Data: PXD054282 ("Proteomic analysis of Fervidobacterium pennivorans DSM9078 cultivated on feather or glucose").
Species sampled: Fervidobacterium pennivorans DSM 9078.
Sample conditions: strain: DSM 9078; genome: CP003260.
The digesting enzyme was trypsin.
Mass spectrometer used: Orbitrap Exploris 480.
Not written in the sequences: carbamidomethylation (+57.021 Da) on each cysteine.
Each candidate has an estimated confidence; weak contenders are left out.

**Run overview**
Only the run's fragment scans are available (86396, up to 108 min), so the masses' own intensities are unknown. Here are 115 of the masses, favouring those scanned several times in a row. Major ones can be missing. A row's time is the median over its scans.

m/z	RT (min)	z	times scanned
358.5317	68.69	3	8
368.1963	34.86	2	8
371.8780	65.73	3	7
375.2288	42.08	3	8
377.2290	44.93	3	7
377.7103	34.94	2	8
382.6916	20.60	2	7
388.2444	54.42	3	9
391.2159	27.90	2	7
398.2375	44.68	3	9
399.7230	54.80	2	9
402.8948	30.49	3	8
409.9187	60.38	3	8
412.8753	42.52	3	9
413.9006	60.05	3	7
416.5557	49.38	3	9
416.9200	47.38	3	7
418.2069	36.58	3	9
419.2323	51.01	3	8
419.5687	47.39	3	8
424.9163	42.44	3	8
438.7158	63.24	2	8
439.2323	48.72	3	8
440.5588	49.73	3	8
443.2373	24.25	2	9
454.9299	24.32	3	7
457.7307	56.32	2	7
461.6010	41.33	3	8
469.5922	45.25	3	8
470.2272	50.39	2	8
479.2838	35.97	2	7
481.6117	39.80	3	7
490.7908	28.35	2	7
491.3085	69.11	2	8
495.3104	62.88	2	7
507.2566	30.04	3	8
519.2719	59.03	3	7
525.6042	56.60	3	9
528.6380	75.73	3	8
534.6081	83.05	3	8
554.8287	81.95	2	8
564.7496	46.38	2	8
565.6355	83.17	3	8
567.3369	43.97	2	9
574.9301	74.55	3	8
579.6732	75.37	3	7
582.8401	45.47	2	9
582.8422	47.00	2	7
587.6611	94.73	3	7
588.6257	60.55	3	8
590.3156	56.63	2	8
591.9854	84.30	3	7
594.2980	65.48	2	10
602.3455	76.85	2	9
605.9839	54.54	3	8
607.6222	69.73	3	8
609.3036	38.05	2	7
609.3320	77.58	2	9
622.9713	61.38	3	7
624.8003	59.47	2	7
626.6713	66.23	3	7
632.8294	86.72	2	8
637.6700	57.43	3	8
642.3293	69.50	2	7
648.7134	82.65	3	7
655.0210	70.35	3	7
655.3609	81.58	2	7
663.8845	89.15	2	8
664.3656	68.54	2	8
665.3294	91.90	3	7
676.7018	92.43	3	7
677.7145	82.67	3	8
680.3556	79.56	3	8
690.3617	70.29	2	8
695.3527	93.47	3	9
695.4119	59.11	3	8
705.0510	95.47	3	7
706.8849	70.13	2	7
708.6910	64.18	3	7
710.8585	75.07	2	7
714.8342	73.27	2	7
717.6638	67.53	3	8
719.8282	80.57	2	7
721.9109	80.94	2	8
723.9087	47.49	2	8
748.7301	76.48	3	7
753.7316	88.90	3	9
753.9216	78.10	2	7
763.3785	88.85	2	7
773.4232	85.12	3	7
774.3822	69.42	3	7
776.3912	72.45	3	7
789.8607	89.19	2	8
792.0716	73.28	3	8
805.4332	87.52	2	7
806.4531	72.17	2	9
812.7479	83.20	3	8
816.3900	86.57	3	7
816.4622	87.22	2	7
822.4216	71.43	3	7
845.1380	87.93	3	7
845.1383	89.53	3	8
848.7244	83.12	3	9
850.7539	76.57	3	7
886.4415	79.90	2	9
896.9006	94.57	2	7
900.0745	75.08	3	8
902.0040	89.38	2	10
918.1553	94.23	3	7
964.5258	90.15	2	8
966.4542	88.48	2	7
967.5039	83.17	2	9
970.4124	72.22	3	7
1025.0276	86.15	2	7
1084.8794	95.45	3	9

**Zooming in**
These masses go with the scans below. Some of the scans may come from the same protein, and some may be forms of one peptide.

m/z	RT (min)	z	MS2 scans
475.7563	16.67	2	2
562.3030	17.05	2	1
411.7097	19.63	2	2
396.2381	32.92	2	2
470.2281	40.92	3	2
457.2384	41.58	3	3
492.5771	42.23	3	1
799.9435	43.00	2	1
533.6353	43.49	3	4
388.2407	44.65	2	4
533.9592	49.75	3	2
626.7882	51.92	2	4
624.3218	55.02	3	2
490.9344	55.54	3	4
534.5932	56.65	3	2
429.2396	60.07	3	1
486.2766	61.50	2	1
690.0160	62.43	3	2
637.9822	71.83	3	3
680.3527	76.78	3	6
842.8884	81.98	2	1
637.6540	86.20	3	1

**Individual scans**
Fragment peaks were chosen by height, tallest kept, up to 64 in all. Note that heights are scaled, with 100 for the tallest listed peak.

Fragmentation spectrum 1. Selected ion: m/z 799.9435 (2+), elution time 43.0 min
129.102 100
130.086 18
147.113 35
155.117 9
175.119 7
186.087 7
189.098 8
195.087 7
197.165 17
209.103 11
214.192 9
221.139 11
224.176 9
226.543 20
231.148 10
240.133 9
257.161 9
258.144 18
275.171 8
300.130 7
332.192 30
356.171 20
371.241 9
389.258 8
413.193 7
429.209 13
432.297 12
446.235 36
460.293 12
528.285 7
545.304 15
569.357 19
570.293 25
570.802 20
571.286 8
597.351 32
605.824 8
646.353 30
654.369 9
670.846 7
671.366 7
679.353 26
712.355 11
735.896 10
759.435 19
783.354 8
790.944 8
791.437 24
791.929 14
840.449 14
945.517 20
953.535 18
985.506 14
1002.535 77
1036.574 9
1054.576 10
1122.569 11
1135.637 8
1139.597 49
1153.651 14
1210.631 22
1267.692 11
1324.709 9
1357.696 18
Labelled peaks: y(1)-H2O (129.102); y(9) (1002.535); y(10) (1139.597); y(4) (446.235); y(1) (147.113); b(5) (597.351); y(6) (646.353); y(3) (332.192); y(12)^2 (679.353); prec-NH3^2 (791.437); y(11) (1210.631); int. FAH (356.171); y(8) (945.517); y(7) (759.435); a(5) (569.357); y(1)-NH3 (130.086); y(12) (1357.696); b(8) (953.535); y(2)-NH3 (258.144); y(5) (545.304); b(7) (840.449); b(10) (1153.651); y(9)-NH3 (985.506); y(4)-NH3 (429.209); a(4) (432.297); b(4) (460.293); int. AH (209.103); y(10)-NH3 (1122.569); b(11) (1267.692); b(9) (1054.576); y(13)^2 (735.896); b(6) (654.369); b(12) (1324.709); a(2) (214.192); y(2)-H2O (257.161); b(9)-H2O (1036.574); b(2)-H2O (224.176); b(3)-H2O (371.241); y(2) (275.171); prec-H2O^2 (790.944); y(11)^2 (605.824); b(3) (389.258); b(10)-H2O (1135.637); int. FAHG (413.193); y(12)-NH3^2 (670.846); int. GQ (186.087); int. HG (195.087); int. NGQ (300.130)
Shortlist:
- KIFAHGWLTVNGQK, probability 99%

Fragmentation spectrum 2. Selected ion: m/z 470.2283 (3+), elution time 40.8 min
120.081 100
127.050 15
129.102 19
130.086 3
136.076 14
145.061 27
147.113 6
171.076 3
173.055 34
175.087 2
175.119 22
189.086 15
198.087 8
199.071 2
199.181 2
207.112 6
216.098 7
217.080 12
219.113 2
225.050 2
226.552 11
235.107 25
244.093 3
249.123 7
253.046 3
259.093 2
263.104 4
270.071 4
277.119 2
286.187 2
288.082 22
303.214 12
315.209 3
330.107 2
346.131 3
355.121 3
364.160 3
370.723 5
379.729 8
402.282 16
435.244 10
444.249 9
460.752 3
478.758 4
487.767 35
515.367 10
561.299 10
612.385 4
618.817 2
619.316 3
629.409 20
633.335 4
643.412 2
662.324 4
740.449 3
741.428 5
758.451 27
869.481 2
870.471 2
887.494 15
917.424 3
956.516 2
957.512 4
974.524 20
Labelled peaks: immonium F (120.081); y(8)^2 (487.767); b(2) (173.055); a(2) (145.061); y(6) (758.451); int. FS (235.107); y(1) (175.119); b(3) (288.082); y(8) (974.524); y(5) (629.409); y(3) (402.282); int. SE-CO (189.086); y(7) (887.494); int. SE (217.080); y(2) (303.214); y(7)-H2O^2 (435.244); y(9)^2 (561.299); y(4) (515.367); y(7)^2 (444.249); y(6)^2 (379.729); int. EN-CO (216.098); int. FS-CO (207.112); y(6)-NH3 (741.428); y(6)-H2O^2 (370.723); y(8)-H2O^2 (478.758); b(3)-H2O (270.071); y(5)-NH3 (612.385); int. DF (263.104); y(5)^2 (315.209); y(10)^2 isotope (619.316); int. EN (244.093); y(10)^2 (618.817); y(7)-H2O (869.481); int. SE-H2O (199.071); y(8)-H2O (956.516); y(2)-NH3 (286.187); int. EE (259.093); y(7)-NH3 (870.471)
Shortlist:
- DGDFSEENLVKR, probability 99%

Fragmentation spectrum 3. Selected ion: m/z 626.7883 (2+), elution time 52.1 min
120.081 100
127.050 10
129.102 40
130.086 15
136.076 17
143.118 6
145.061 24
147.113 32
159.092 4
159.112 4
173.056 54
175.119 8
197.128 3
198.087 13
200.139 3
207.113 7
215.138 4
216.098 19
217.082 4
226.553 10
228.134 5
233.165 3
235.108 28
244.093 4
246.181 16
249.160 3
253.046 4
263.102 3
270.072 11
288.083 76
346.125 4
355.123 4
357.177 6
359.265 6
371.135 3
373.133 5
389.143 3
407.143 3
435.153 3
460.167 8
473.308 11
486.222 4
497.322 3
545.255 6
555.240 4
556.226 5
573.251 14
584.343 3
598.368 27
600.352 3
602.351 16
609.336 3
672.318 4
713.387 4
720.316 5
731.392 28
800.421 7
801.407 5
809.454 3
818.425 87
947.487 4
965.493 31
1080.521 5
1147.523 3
Compared with scan 2, this peptide measures about 156.10 Da lighter. The peaks in common include that scan's b(2) and b(3). Moved by the same mass: that scan's y(2) to 147.113 (y(1) here), y(3) to 246.181 (y(2) here), y(4) to 359.265 (y(3) here), y(5) to 473.308 (y(4) here), y(6) to 602.351 (y(5) here).
Labelled peaks: immonium F (120.081); y(7) (818.425); b(3) (288.083); b(2) (173.056); y(1)-H2O (129.102); y(1) (147.113); y(8) (965.493); y(6) (731.392); int. FS (235.108); a(2) (145.061); int. EN-CO (216.098); y(5) (602.351); y(2) (246.181); y(1)-NH3 (130.086); b(3)-H2O (270.072); y(4) (473.308); int. SEEN (460.167); int. FS-CO (207.113); y(7)-H2O (800.421); y(3) (359.265); int. ENL (357.177); int. EEN (373.133); int. NL (228.134); y(9) (1080.521); int. EN (244.093); int. SE (217.082); y(6)-H2O (713.387); int. SEE (346.125); int. EEN-H2O (355.123); int. EENL (486.222); y(8)-H2O (947.487); int. NL-CO (200.139); int. DF (263.102); b(4) (435.153); y(5)-H2O (584.343)
Shortlist:
- DGDFSEENLVK, probability 99%

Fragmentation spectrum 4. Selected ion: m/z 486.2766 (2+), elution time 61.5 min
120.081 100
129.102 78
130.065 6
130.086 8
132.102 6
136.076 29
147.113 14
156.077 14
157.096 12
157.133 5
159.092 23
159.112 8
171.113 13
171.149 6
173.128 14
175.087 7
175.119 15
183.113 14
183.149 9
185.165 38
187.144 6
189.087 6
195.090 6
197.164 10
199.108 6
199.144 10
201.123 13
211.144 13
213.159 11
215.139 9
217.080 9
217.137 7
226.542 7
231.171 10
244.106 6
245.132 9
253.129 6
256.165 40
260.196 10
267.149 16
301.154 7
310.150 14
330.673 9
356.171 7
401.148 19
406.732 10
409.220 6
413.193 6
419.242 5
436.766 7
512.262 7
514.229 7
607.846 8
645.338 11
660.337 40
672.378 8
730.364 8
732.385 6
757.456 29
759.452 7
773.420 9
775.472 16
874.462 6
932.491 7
Labelled peaks: immonium F (120.081); immonium W (159.092); y(6) (730.364); y(4) (512.262); y(1) (132.102)
Shortlist:
- KIFAHGWL, probability 45%

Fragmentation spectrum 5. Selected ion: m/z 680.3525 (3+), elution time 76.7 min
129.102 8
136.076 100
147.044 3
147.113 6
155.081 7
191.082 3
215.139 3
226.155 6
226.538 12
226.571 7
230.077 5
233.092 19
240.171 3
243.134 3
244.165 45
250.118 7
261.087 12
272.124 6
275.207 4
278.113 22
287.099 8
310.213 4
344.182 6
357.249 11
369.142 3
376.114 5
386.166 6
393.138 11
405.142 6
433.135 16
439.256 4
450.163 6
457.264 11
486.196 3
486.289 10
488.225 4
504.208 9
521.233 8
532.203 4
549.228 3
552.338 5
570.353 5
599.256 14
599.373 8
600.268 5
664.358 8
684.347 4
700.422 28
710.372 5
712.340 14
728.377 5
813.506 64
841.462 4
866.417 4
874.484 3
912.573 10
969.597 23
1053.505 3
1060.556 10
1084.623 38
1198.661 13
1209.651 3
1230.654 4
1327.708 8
Labelled peaks: b(5) (599.256); b(6) (712.340); y(9) (1060.556); y(4)-NH3 (486.289); y(12) (1327.708); y(1)-H2O (129.102); y(12)^2 (664.358); y(1) (147.113); b(8) (866.417); y(2) (275.207); y(11) (1230.654); a(6) (684.347); y(7) (874.484)
Shortlist:
- HFDAQIPGIGELEELDKK, probability 90%

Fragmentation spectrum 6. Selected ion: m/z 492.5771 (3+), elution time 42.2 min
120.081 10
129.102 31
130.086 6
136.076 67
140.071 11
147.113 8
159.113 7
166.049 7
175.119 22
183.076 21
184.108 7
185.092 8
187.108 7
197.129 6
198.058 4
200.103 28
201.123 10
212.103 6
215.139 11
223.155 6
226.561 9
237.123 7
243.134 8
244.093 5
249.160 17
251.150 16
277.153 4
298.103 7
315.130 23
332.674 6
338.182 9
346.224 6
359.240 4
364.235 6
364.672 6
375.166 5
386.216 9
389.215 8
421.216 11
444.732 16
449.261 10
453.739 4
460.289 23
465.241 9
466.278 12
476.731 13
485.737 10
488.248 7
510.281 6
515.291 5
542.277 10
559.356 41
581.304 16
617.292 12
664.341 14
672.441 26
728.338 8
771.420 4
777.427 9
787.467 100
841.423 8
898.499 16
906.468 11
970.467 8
Labelled peaks: immonium Y (136.076); y(1) (175.119); y(4) (581.304); y(5)-CH4SO (664.341); y(7)-H2O^2 (476.731); y(3) (466.278); b(5)-H2O (617.292); y(7)-CH4SO (906.468); y(6)^2 (421.216); y(8)^2 (542.277); y(7)^2 (485.737); y(6)-CH4SO (777.427); y(2) (338.182); y(5) (728.338); y(6) (841.423); y(7) (970.467); y(6)-CH4SO^2 (389.215); b(4)-H2O (488.248); y(5)^2 (364.672); b(2)-H2O (212.103); y(5)-CH4SO^2 (332.674); y(8)-CH4SO^2 (510.281); b(3)-H2O (375.166); y(7)-CH4SO^2 (453.739)
Shortlist:
- QTYIELM[Oxidation]DKYR, probability 99%

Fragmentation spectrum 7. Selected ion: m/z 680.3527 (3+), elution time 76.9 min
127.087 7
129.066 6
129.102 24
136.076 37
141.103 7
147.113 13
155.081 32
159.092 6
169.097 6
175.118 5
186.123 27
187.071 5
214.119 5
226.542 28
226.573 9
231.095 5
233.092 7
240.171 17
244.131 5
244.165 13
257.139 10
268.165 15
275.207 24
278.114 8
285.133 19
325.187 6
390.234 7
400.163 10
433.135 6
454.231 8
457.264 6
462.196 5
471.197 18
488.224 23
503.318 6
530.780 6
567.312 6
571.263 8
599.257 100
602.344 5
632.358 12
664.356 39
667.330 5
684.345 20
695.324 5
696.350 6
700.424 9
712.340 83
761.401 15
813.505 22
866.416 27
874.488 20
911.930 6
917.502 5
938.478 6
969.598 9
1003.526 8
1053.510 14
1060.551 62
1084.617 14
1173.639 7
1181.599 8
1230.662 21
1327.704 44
Same precursor as scan 5 and at about the same time. Recurring here: that scan's b(8), y(1), y(2), y(7), y(9), y(11), y(12) and y(12)^2.
Labelled peaks: b(5) (599.257); b(6) (712.340); y(9) (1060.551); y(12) (1327.704); y(12)^2 (664.356); int. PG (155.081); b(8) (866.416); y(1)-H2O (129.102); y(2) (275.207); y(11) (1230.662); a(6) (684.345); y(7) (874.488); b(2) (285.133); b(4) (471.197); int. IPG (268.165); y(6) (761.401); y(1) (147.113); y(5) (632.358); b(3) (400.163); a(2) (257.139); y(8) (1003.526); a(5) (571.263); int. PGIGE (454.231); y(10) (1173.639); y(3) (390.234); int. PG-CO (127.087); y(4) (503.318); y(9)^2 (530.780); int. PGIGEL (567.312); int. PGIG (325.187); int. DK (244.131); int. DA (187.071); int. FDAQ (462.196)
Shortlist:
- HFDAQIPGIGELEELDKK, probability 99%

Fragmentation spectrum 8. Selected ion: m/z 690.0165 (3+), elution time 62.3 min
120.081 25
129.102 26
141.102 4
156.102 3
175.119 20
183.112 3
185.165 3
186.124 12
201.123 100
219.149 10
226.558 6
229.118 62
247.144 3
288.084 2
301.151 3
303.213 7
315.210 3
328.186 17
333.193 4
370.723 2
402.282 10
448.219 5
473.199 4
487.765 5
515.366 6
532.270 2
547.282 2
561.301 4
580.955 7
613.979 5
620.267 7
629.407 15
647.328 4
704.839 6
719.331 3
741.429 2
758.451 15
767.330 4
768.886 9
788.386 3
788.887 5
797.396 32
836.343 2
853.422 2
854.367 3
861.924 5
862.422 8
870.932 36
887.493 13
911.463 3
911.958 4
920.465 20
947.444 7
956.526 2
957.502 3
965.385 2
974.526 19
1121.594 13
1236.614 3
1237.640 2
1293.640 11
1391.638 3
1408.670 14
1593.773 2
Compared with scan 2, this peptide measures about 659.36 Da heavier. The peaks in common include scan 2's y(4), y(5), y(5)^2, y(6), y(7), y(8), y(8)^2 and y(9)^2. Shifted by that mass: that scan's b(3) to 947.444 (b(9) here).
Labelled peaks: a(2) (201.123); b(2) (229.118); y(15)^2 (870.932); y(14)^2 (797.396); immonium F (120.081); y(16)^2 (920.465); y(1) (175.119); y(8) (974.526); b(3) (328.186); y(6) (758.451); y(5) (629.407); y(12) (1408.670); y(7) (887.493); y(9) (1121.594); int. GK (186.124); y(11) (1293.640); y(3) (402.282); int. VF-CO (219.149); y(13)^2 (768.886); y(15)-NH3^2 (862.422); y(2) (303.213); y(15)^3 (580.955); b(9) (947.444); y(12)^2 (704.839); y(4) (515.366); int. FGKD (448.219); y(15)-H2O^2 (861.924); y(16)^3 (613.979); y(14)-NH3^2 (788.887); y(8)^2 (487.765); y(16)-NH3^2 (911.958); int. FGK (333.193); y(9)^2 (561.301); y(11)^2 (647.328); int. VF (247.144); y(14)-H2O^2 (788.386); y(10) (1236.614); y(8)-NH3 (957.502); int. GKD (301.151); y(5)^2 (315.210); y(16)-H2O^2 (911.463); y(12)-NH3 (1391.638); y(6)-NH3 (741.429); int. DGD (288.084); y(14) (1593.773); y(6)-H2O^2 (370.723)
Shortlist:
- DIVFGKDGDFSEENLVKR, probability 99%

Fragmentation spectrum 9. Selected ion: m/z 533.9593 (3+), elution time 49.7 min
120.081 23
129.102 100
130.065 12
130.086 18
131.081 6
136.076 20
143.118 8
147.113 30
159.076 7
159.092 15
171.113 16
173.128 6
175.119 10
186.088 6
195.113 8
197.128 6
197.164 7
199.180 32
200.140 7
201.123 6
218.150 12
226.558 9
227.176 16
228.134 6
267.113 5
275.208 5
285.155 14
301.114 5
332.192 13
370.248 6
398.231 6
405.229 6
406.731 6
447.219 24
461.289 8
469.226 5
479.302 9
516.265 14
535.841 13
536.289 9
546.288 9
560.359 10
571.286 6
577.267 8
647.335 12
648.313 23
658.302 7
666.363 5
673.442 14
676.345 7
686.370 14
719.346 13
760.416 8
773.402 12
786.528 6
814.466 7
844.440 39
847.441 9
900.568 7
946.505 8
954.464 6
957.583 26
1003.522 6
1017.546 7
Compared with scan 1, the neutral mass is about 0.98 Da heavier. Shared peaks include scan 1's y(1) and y(3). Shifted by that mass: scan 1's y(4) to 447.219, y(5) to 546.288, y(6) to 647.335, y(7) to 760.416, y(8) to 946.505.
Labelled peaks: y(1)-H2O (129.102); y(1) (147.113); y(4) (447.219); immonium F (120.081); y(1)-NH3 (130.086); immonium W (159.092); y(3) (332.192); y(6) (647.335); y(5) (546.288); y(8) (946.505); y(7) (760.416); y(9) (1003.522); int. N[Deamidated]GQ (301.114)
Shortlist:
- KIFAHGWLTVN[Deamidated]GQK, probability 98%

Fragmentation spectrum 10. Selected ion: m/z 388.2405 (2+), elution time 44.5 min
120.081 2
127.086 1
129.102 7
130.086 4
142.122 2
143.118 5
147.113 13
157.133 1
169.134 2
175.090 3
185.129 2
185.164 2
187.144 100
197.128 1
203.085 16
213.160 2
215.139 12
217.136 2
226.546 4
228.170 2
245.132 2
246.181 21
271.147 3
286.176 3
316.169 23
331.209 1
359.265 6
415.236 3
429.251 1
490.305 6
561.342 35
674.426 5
Labelled peaks: a(2) (187.144); y(5) (561.342); int. LAM (316.169); y(2) (246.181); int. AM (203.085); y(1) (147.113); b(2) (215.139); y(1)-H2O (129.102); y(3) (359.265); y(4) (490.305); y(6) (674.426); y(1)-NH3 (130.086); int. AM-CO (175.090); b(3) (286.176); int. AMIV (415.236); int. IV-CO (185.164); int. MI (245.132); y(2)-H2O (228.170); int. LA (185.129); int. MI-CO (217.136); int. IV (213.160); b(2)-H2O (197.128); int. LA-CO (157.133); int. LAMI (429.251)
Shortlist:
- TLAMIVK, probability 99%

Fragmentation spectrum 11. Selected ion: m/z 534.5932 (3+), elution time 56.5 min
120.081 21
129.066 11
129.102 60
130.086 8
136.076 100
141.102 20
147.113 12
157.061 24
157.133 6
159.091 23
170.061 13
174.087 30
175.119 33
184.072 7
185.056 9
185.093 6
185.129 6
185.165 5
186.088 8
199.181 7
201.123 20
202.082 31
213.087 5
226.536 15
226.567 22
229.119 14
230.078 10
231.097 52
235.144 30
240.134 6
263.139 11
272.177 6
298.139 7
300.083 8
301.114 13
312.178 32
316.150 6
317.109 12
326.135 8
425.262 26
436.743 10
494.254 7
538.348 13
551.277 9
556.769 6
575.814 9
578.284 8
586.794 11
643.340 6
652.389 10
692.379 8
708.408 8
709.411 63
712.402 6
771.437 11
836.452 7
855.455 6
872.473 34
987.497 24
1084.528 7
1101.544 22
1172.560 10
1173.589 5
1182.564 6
Labelled peaks: immonium Y (136.076); y(6) (709.411); y(7) (872.473); y(1) (175.119); y(2) (312.178); b(2) (202.082); a(2) (174.087); y(3) (425.262); y(8) (987.497); y(9) (1101.544); int. DL-CO (201.123); int. DL (229.119); int. AND (301.114); y(4) (538.348); b(3) (317.109); y(10)^2 (586.794); y(5) (652.389); y(7)^2 (436.743); int. ND (230.078); y(9)^2 (551.277); b(2)-NH3 (185.056); y(10)-NH3^2 (578.284); y(6)-NH3 (692.379); int. AN (186.088); b(3)-NH3 (300.083); b(2)-H2O (184.072); y(8)^2 (494.254); int. SDL-H2O (298.139); int. LA-CO (157.133); y(11)^2 (643.340); y(7)-NH3 (855.455); int. SDL (316.150); int. LA (185.129)
Shortlist:
- NSDLANDYGNLLHR, probability 99%

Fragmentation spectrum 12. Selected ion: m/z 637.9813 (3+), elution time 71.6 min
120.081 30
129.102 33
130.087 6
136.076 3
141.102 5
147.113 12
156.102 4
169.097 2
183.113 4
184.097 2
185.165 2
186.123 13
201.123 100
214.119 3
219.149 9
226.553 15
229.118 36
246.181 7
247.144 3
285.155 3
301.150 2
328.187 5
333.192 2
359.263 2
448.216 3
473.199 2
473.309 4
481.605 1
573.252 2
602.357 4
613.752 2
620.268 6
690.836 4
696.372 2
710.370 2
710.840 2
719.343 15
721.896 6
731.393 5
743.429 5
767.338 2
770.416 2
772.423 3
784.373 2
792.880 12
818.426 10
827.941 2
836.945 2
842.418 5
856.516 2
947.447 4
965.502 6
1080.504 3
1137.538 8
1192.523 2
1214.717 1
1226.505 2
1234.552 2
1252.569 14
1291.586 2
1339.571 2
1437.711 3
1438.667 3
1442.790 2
Against scan 8, the neutral mass is about 156.11 Da lighter. The peaks in common include scan 8's b(2), b(3) and b(9). Moved by the same mass: that scan's y(2) to 147.113 (y(1) here), y(3) to 246.181 (y(2) here), y(4) to 359.263 (y(3) here), y(5) to 473.309 (y(4) here), y(6) to 602.357 (y(5) here).
Labelled peaks: a(2) (201.123); b(2) (229.118); y(1)-H2O (129.102); immonium F (120.081); y(13)^2 (719.343); y(11) (1252.569); int. GK (186.123); y(1) (147.113); y(14)^2 (792.880); y(7) (818.426); int. VF-CO (219.149); y(10) (1137.538); y(2) (246.181); y(8) (965.502); y(1)-NH3 (130.087); b(3) (328.187); y(15)^2 (842.418); y(6) (731.393); y(4) (473.309); b(9) (947.447); y(5) (602.357); y(12)^2 (690.836); int. FGKD (448.216); int. VF (247.144); int. GKD (301.150); y(14)-NH3^2 (784.373); int. FGK (333.192); y(11)-H2O (1234.552); y(3) (359.263); y(13)-NH3^2 (710.840)
Shortlist:
- DIVFGKDGDFSEENLVK, probability 99%

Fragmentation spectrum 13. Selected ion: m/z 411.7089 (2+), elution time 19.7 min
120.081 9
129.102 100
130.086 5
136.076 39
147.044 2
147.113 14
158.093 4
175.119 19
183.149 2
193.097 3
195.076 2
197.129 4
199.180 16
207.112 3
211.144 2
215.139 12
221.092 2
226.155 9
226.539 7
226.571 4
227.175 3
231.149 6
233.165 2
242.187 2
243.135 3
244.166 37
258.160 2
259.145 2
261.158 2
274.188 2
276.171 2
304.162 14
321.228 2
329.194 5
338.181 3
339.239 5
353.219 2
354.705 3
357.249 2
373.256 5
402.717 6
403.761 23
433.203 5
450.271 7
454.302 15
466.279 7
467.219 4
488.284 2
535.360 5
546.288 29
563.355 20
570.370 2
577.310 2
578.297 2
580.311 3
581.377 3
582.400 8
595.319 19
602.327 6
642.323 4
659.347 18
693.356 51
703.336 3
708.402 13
Labelled peaks: immonium Y (136.076); y(1) (175.119); y(6) (659.347); y(5) (602.327); y(3) (373.256); y(1)-NH3 (158.093); y(6)-NH3 (642.323); a(2) (193.097); b(2) (221.092); y(2) (274.188); y(4) (488.284)
Shortlist:
- YGNDVVR, probability 99%

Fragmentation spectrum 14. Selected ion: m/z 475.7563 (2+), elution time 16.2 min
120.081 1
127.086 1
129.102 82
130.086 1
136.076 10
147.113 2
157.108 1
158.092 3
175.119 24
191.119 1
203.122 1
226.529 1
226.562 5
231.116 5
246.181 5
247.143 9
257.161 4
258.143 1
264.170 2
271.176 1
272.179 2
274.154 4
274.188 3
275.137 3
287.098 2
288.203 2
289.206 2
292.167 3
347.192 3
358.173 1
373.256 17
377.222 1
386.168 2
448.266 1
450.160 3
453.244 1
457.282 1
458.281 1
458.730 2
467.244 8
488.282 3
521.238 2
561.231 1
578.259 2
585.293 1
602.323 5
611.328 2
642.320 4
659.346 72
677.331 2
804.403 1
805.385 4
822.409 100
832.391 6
Relative to scan 13, the neutral mass is about 128.09 Da heavier. Shared peaks include scan 13's y(1), y(2), y(3), y(4), y(5) and y(6).
Labelled peaks: y(7) (822.409); y(6) (659.346); y(1) (175.119); y(3) (373.256); immonium Y (136.076); prec-NH3^2 (467.244); y(5) (602.323); y(7)-NH3 (805.385); b(2)-H2O (274.154); y(2)-NH3 (257.161); y(6)-NH3 (642.320); y(1)-NH3 (158.092); b(2)-NH3 (275.137); b(2) (292.167); y(2) (274.188); y(4) (488.282); int. YGND (450.160); int. GND (287.098); a(2) (264.170); b(5) (578.259); int. GNDV (386.168); b(6) (677.331); y(5)-NH3 (585.293); y(1)-H2O (157.108); b(5)-NH3 (561.231); y(7)-H2O (804.403)
Shortlist:
- KYGNDVVR, probability 99%

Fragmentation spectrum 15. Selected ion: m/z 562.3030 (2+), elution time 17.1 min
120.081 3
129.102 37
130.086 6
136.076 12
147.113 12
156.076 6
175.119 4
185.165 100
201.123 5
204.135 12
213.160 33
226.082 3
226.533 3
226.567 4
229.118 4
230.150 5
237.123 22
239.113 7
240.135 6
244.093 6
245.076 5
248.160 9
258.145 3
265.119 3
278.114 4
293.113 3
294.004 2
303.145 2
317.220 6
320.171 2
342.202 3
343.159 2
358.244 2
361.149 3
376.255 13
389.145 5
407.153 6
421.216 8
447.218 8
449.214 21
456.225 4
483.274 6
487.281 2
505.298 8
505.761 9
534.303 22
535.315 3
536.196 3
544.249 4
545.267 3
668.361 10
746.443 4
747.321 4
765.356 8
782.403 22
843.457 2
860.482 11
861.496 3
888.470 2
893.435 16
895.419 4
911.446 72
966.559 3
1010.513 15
Labelled peaks: a(2) (185.165); y(7) (911.446); y(1)-H2O (129.102); b(2) (213.160); y(6) (782.403); y(7)-H2O (893.435); y(8) (1010.513); y(3) (376.255); y(1) (147.113); immonium Y (136.076); y(5) (668.361); y(2) (248.160); y(8)^2 (505.761); y(4) (505.298); y(7)-H2O^2 (447.218); y(1)-NH3 (130.086); int. EN (244.093); int. EK-H2O (240.135); int. ENY (407.153); int. ENY-H2O (389.145); int. VE-CO (201.123); y(2)-H2O (230.150); y(7)^2 (456.225); int. VE (229.118); int. NY (278.114); int. ENYE (536.196); int. EN-H2O (226.082); int. YE-CO (265.119); int. YE (293.113); int. EK (258.145); b(3) (342.202); int. VEN (343.159); y(3)-H2O (358.244)
Shortlist:
- LVENYEKTK, probability 99%

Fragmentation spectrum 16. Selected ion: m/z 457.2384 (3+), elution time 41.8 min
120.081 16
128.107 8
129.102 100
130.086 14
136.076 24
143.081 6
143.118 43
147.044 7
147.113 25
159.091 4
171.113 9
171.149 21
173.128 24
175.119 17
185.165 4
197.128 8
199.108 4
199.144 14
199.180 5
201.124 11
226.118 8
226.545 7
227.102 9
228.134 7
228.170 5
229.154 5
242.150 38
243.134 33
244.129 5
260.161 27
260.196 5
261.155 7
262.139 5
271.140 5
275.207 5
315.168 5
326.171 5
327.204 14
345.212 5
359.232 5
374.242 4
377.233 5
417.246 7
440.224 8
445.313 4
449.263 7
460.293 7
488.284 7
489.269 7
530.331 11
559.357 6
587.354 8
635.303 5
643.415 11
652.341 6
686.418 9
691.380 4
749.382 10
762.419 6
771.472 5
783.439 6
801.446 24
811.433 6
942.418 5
Labelled peaks: y(1)-H2O (129.102); y(1) (147.113); immonium Y (136.076); y(1)-NH3 (130.086); b(8)^2 (489.269); y(2)-H2O (244.129); y(2) (262.139); y(5) (635.303)
Shortlist:
- TKQTYIELMDK, probability 90%

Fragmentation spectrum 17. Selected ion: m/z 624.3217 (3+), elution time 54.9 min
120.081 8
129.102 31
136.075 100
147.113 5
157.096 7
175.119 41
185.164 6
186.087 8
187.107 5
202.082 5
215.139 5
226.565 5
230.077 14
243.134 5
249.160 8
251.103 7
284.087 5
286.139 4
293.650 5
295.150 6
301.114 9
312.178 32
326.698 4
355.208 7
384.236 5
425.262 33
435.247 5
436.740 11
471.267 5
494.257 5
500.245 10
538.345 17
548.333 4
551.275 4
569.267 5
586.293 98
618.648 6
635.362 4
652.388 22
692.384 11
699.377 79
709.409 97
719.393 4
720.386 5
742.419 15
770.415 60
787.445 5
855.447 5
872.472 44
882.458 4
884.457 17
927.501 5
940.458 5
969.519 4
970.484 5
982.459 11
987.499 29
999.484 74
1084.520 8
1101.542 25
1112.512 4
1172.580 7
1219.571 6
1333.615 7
Against scan 11, the neutral mass is about 269.19 Da heavier. Shared peaks include that scan's y(5), y(6), y(7), y(7)^2, y(8), y(8)^2, y(9) and y(9)^2. Moved by the same mass: scan 11's b(2) to 471.267 (b(4) here), b(3) to 586.293 (b(5) here).
Labelled peaks: immonium Y (136.075); b(5) (586.293); y(6) (709.409); b(6) (699.377); b(9) (999.484); b(7) (770.415); y(7) (872.472); y(1) (175.119); y(3) (425.262); y(2) (312.178); y(8) (987.499); y(9) (1101.542); y(5) (652.388); y(4) (538.345); b(8) (884.457); a(7) (742.419); int. ND (230.077); y(7)^2 (436.740); y(6)-NH3 (692.384); b(9)-NH3 (982.459); b(9)^2 (500.245); int. AND (301.114); int. AN (186.087); y(9)-NH3 (1084.520); y(6)^2 (355.208); y(10) (1172.580); b(12) (1333.615); prec-NH3^3 (618.648); y(2)-NH3 (295.150); b(11) (1219.571); b(3) (384.236); b(5)-NH3 (569.267); y(7)-NH3 (855.447); y(8)^2 (494.257); int. NS (202.082); b(4) (471.267); b(5)^2 (293.650); y(9)^2 (551.275); y(5)^2 (326.698); y(5)-NH3 (635.362)
Shortlist:
- RLNSDLANDYGNLLHR, probability 99%

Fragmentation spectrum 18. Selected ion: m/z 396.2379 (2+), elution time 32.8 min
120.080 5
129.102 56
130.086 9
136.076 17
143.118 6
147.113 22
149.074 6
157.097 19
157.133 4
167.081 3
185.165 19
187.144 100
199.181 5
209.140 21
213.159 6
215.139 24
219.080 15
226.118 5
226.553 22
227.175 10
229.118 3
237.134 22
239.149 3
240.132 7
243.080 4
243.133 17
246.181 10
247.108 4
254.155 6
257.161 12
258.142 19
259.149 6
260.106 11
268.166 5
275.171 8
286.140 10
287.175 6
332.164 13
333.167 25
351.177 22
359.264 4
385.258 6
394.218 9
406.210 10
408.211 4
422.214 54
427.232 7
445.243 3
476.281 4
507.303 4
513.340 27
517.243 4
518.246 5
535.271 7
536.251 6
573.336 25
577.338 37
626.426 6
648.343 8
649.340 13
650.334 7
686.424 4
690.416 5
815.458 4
Against scan 10, this peptide measures about 15.99 Da heavier. Recurring here: scan 10's b(2), y(1), y(2) and y(3). Shifted by that mass: scan 10's y(5) to 577.338, y(6) to 690.416.
Labelled peaks: a(2) (187.144); y(1)-H2O (129.102); y(5) (577.338); y(5)-CH4SO (513.340); b(2) (215.139); y(1) (147.113); int. LAM[Oxidation] (332.164); y(2) (246.181); y(1)-NH3 (130.086); y(6)-CH4SO (626.426); y(6) (690.416); b(3)-H2O (268.166); y(3) (359.264)
Shortlist:
- TLAM[Oxidation]IVK, probability 99%
Likely also present: IVGVEIPSNKK, 3+, precursor 395.24. Ions: b(2) (213.159); y(4) (476.281); y(5) (573.336); y(6) (686.424); y(7) (815.458)

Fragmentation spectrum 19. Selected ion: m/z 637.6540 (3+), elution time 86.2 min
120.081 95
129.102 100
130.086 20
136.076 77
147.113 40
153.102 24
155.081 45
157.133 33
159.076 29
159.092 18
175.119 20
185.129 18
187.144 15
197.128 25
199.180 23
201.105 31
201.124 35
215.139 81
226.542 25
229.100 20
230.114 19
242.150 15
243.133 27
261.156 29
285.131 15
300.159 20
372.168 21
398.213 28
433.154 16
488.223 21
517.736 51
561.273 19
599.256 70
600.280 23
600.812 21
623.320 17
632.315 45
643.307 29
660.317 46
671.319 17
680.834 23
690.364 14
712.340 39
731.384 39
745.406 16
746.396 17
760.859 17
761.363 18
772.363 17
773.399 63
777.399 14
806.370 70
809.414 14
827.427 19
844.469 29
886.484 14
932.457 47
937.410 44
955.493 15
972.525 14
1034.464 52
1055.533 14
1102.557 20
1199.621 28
Compared with scan 5, this peptide measures about 128.10 Da lighter. Shared peaks include scan 5's b(5), b(6) and y(1). Moved by the same mass: scan 5's y(7) to 746.396 (y(6) here), y(9) to 932.457 (y(8) here), y(11) to 1102.557 (y(10) here), y(12) to 1199.621 (y(11) here).
Labelled peaks: y(1)-H2O (129.102); immonium F (120.081); b(5) (599.256); y(8) (932.457); y(1) (147.113); b(6) (712.340); y(11) (1199.621); a(3) (372.168); y(10) (1102.557); y(1)-NH3 (130.086); y(6) (746.396); b(2) (285.131)
Shortlist:
- HFDAQIPGIGELEELDK, probability 90%

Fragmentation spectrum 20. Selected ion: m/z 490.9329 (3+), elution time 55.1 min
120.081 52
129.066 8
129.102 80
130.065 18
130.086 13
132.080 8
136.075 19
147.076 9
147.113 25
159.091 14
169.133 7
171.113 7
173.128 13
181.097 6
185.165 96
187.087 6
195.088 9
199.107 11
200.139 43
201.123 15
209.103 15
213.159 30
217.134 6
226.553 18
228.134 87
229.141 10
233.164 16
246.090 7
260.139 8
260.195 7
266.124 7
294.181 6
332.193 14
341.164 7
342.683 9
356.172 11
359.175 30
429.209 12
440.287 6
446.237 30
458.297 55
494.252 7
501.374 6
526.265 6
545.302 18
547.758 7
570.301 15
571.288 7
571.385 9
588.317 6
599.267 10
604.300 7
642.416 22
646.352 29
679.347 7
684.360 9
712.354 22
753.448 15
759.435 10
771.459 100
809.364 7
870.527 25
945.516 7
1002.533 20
Compared with scan 1, this peptide measures about 128.10 Da lighter. Recurring here: that scan's y(1), y(4), y(5), y(6), y(7), y(8), y(9) and y(12)^2. Moved by the same mass: that scan's b(4) to 332.193 (b(3) here), b(7) to 712.354 (b(6) here).
Labelled peaks: y(1)-H2O (129.102); immonium F (120.081); y(4) (446.237); y(6) (646.352); y(1) (147.113); b(6) (712.354); y(9) (1002.533); y(5) (545.302); a(2) (233.164); b(10)^2 (570.301); b(3) (332.193); immonium W (159.091); y(1)-NH3 (130.086); y(4)-NH3 (429.209); int. FAH (356.172); y(7) (759.435); a(6) (684.360); y(12)^2 (679.347); y(8) (945.516); int. HGWL (494.252); int. AHG (266.124)
Shortlist:
- IFAHGWLTVNGQK, probability 99%

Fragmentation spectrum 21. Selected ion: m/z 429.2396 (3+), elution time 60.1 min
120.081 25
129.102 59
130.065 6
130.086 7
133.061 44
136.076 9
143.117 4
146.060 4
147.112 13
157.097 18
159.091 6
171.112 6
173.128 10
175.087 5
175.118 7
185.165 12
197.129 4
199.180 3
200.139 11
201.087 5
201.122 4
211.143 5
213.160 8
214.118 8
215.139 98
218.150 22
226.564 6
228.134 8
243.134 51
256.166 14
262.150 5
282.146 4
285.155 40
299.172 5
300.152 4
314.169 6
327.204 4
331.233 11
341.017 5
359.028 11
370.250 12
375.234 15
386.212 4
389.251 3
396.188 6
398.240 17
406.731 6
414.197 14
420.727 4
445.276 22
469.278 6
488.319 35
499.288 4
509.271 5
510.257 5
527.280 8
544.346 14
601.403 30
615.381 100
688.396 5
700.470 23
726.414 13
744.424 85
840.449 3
Labelled peaks: none
Shortlist: not identified

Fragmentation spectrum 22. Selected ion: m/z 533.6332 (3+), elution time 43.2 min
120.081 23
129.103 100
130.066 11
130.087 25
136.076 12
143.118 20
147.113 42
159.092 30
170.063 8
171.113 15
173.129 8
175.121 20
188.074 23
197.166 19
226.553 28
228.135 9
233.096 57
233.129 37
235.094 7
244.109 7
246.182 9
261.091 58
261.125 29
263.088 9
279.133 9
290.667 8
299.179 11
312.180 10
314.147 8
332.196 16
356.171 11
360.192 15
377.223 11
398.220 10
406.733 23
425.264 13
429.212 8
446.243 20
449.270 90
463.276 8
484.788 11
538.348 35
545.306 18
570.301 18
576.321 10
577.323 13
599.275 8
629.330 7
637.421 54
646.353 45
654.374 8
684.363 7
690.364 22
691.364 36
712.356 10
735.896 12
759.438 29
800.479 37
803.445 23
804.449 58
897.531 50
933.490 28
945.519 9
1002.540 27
Same neutral mass as scan 1, in a different charge state and at about the same time. The peaks in common include scan 1's y(3), y(4), y(5), y(6), y(7), y(8), y(9) and y(13)^2.
Labelled peaks: y(1)-H2O (129.103); y(6) (646.353); y(1) (147.113); immonium W (159.092); y(7) (759.438); y(9) (1002.540); y(1)-NH3 (130.087); immonium F (120.081); y(4) (446.243); y(5) (545.306); y(10)^2 (570.301); y(3) (332.196); y(13)^2 (735.896); int. FAH (356.171); b(5)^2 (299.179); y(8) (945.519); b(5)-NH3^2 (290.667); y(4)-NH3 (429.212); b(6) (654.374); y(6)-NH3 (629.330)
Shortlist:
- KIFAHGWLTVNGQK, probability 99%
Likely also present: MEINAQMVK, 2+, precursor 532.27. Ions: y(2) (246.182); b(2) (261.091); y(3) (377.223); y(5) (576.321); y(6) (690.364); y(7) (803.445)

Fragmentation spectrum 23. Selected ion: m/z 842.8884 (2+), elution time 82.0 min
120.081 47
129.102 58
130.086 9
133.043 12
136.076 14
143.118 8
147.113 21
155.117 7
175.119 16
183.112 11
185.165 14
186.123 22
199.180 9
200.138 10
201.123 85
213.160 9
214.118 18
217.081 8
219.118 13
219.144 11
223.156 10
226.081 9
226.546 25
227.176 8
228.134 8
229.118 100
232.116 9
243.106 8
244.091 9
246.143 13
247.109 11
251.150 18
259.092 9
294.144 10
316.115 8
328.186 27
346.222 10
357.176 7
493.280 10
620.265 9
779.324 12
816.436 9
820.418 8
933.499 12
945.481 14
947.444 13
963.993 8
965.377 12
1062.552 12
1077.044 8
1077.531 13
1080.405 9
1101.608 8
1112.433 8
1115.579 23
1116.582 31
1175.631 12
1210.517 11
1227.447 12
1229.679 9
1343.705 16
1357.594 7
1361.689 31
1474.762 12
Compared with scan 12, this peptide measures about 227.16 Da lighter. Recurring here: scan 12's b(2), b(3) and b(9). Shifted by that mass: that scan's y(4) to 246.143 (y(2) here).
Labelled peaks: b(2) (229.118); a(2) (201.123); immonium F (120.081); b(3) (328.186); y(2) (246.143); b(9) (947.444); y(11) (1210.517); y(2)-H2O (228.134); y(3)-H2O (357.176); y(12) (1357.594)
Shortlist:
- DIVFGKDGDFSEENL, probability 85%

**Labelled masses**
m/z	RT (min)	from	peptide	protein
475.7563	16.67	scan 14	KYGNDVVR	metG
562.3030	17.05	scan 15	LVENYEKTK	metG
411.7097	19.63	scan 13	YGNDVVR	metG
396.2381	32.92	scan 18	TLAM[Oxidation]IVK	metG
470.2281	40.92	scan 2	DGDFSEENLVKR	metG
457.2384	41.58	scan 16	TKQTYIELMDK	metG
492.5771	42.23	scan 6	QTYIELM[Oxidation]DKYR	metG
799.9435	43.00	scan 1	KIFAHGWLTVNGQK	metG
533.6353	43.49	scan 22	KIFAHGWLTVNGQK	metG
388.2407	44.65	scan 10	TLAMIVK	metG
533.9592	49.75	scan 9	KIFAHGWLTVN[Deamidated]GQK	metG
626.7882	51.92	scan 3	DGDFSEENLVK	metG
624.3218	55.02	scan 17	RLNSDLANDYGNLLHR	metG
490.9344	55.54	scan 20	IFAHGWLTVNGQK	metG
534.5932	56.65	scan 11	NSDLANDYGNLLHR	metG
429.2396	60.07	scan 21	unlabelled	-
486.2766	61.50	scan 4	KIFAHGWL (only a guess)	metG, if the peptide is right
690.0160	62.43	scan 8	DIVFGKDGDFSEENLVKR	metG
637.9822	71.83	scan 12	DIVFGKDGDFSEENLVK	metG
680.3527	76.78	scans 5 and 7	HFDAQIPGIGELEELDKK	metG
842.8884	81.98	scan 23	DIVFGKDGDFSEENL	metG
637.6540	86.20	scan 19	HFDAQIPGIGELEELDK	metG

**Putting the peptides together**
- Scans 1, 2, 3, 5, 6, 7, 8, 9, 10, 11, 12, 13, 14, 15, 16, 17, 18, 19, 20, 22 and 23: 17 peptides of Methionine--tRNA ligase (metG, H9UC66). These scans cover residues 286-299, 316-323 and 329-406 of its 653 residues. Scan 4 may belong here too.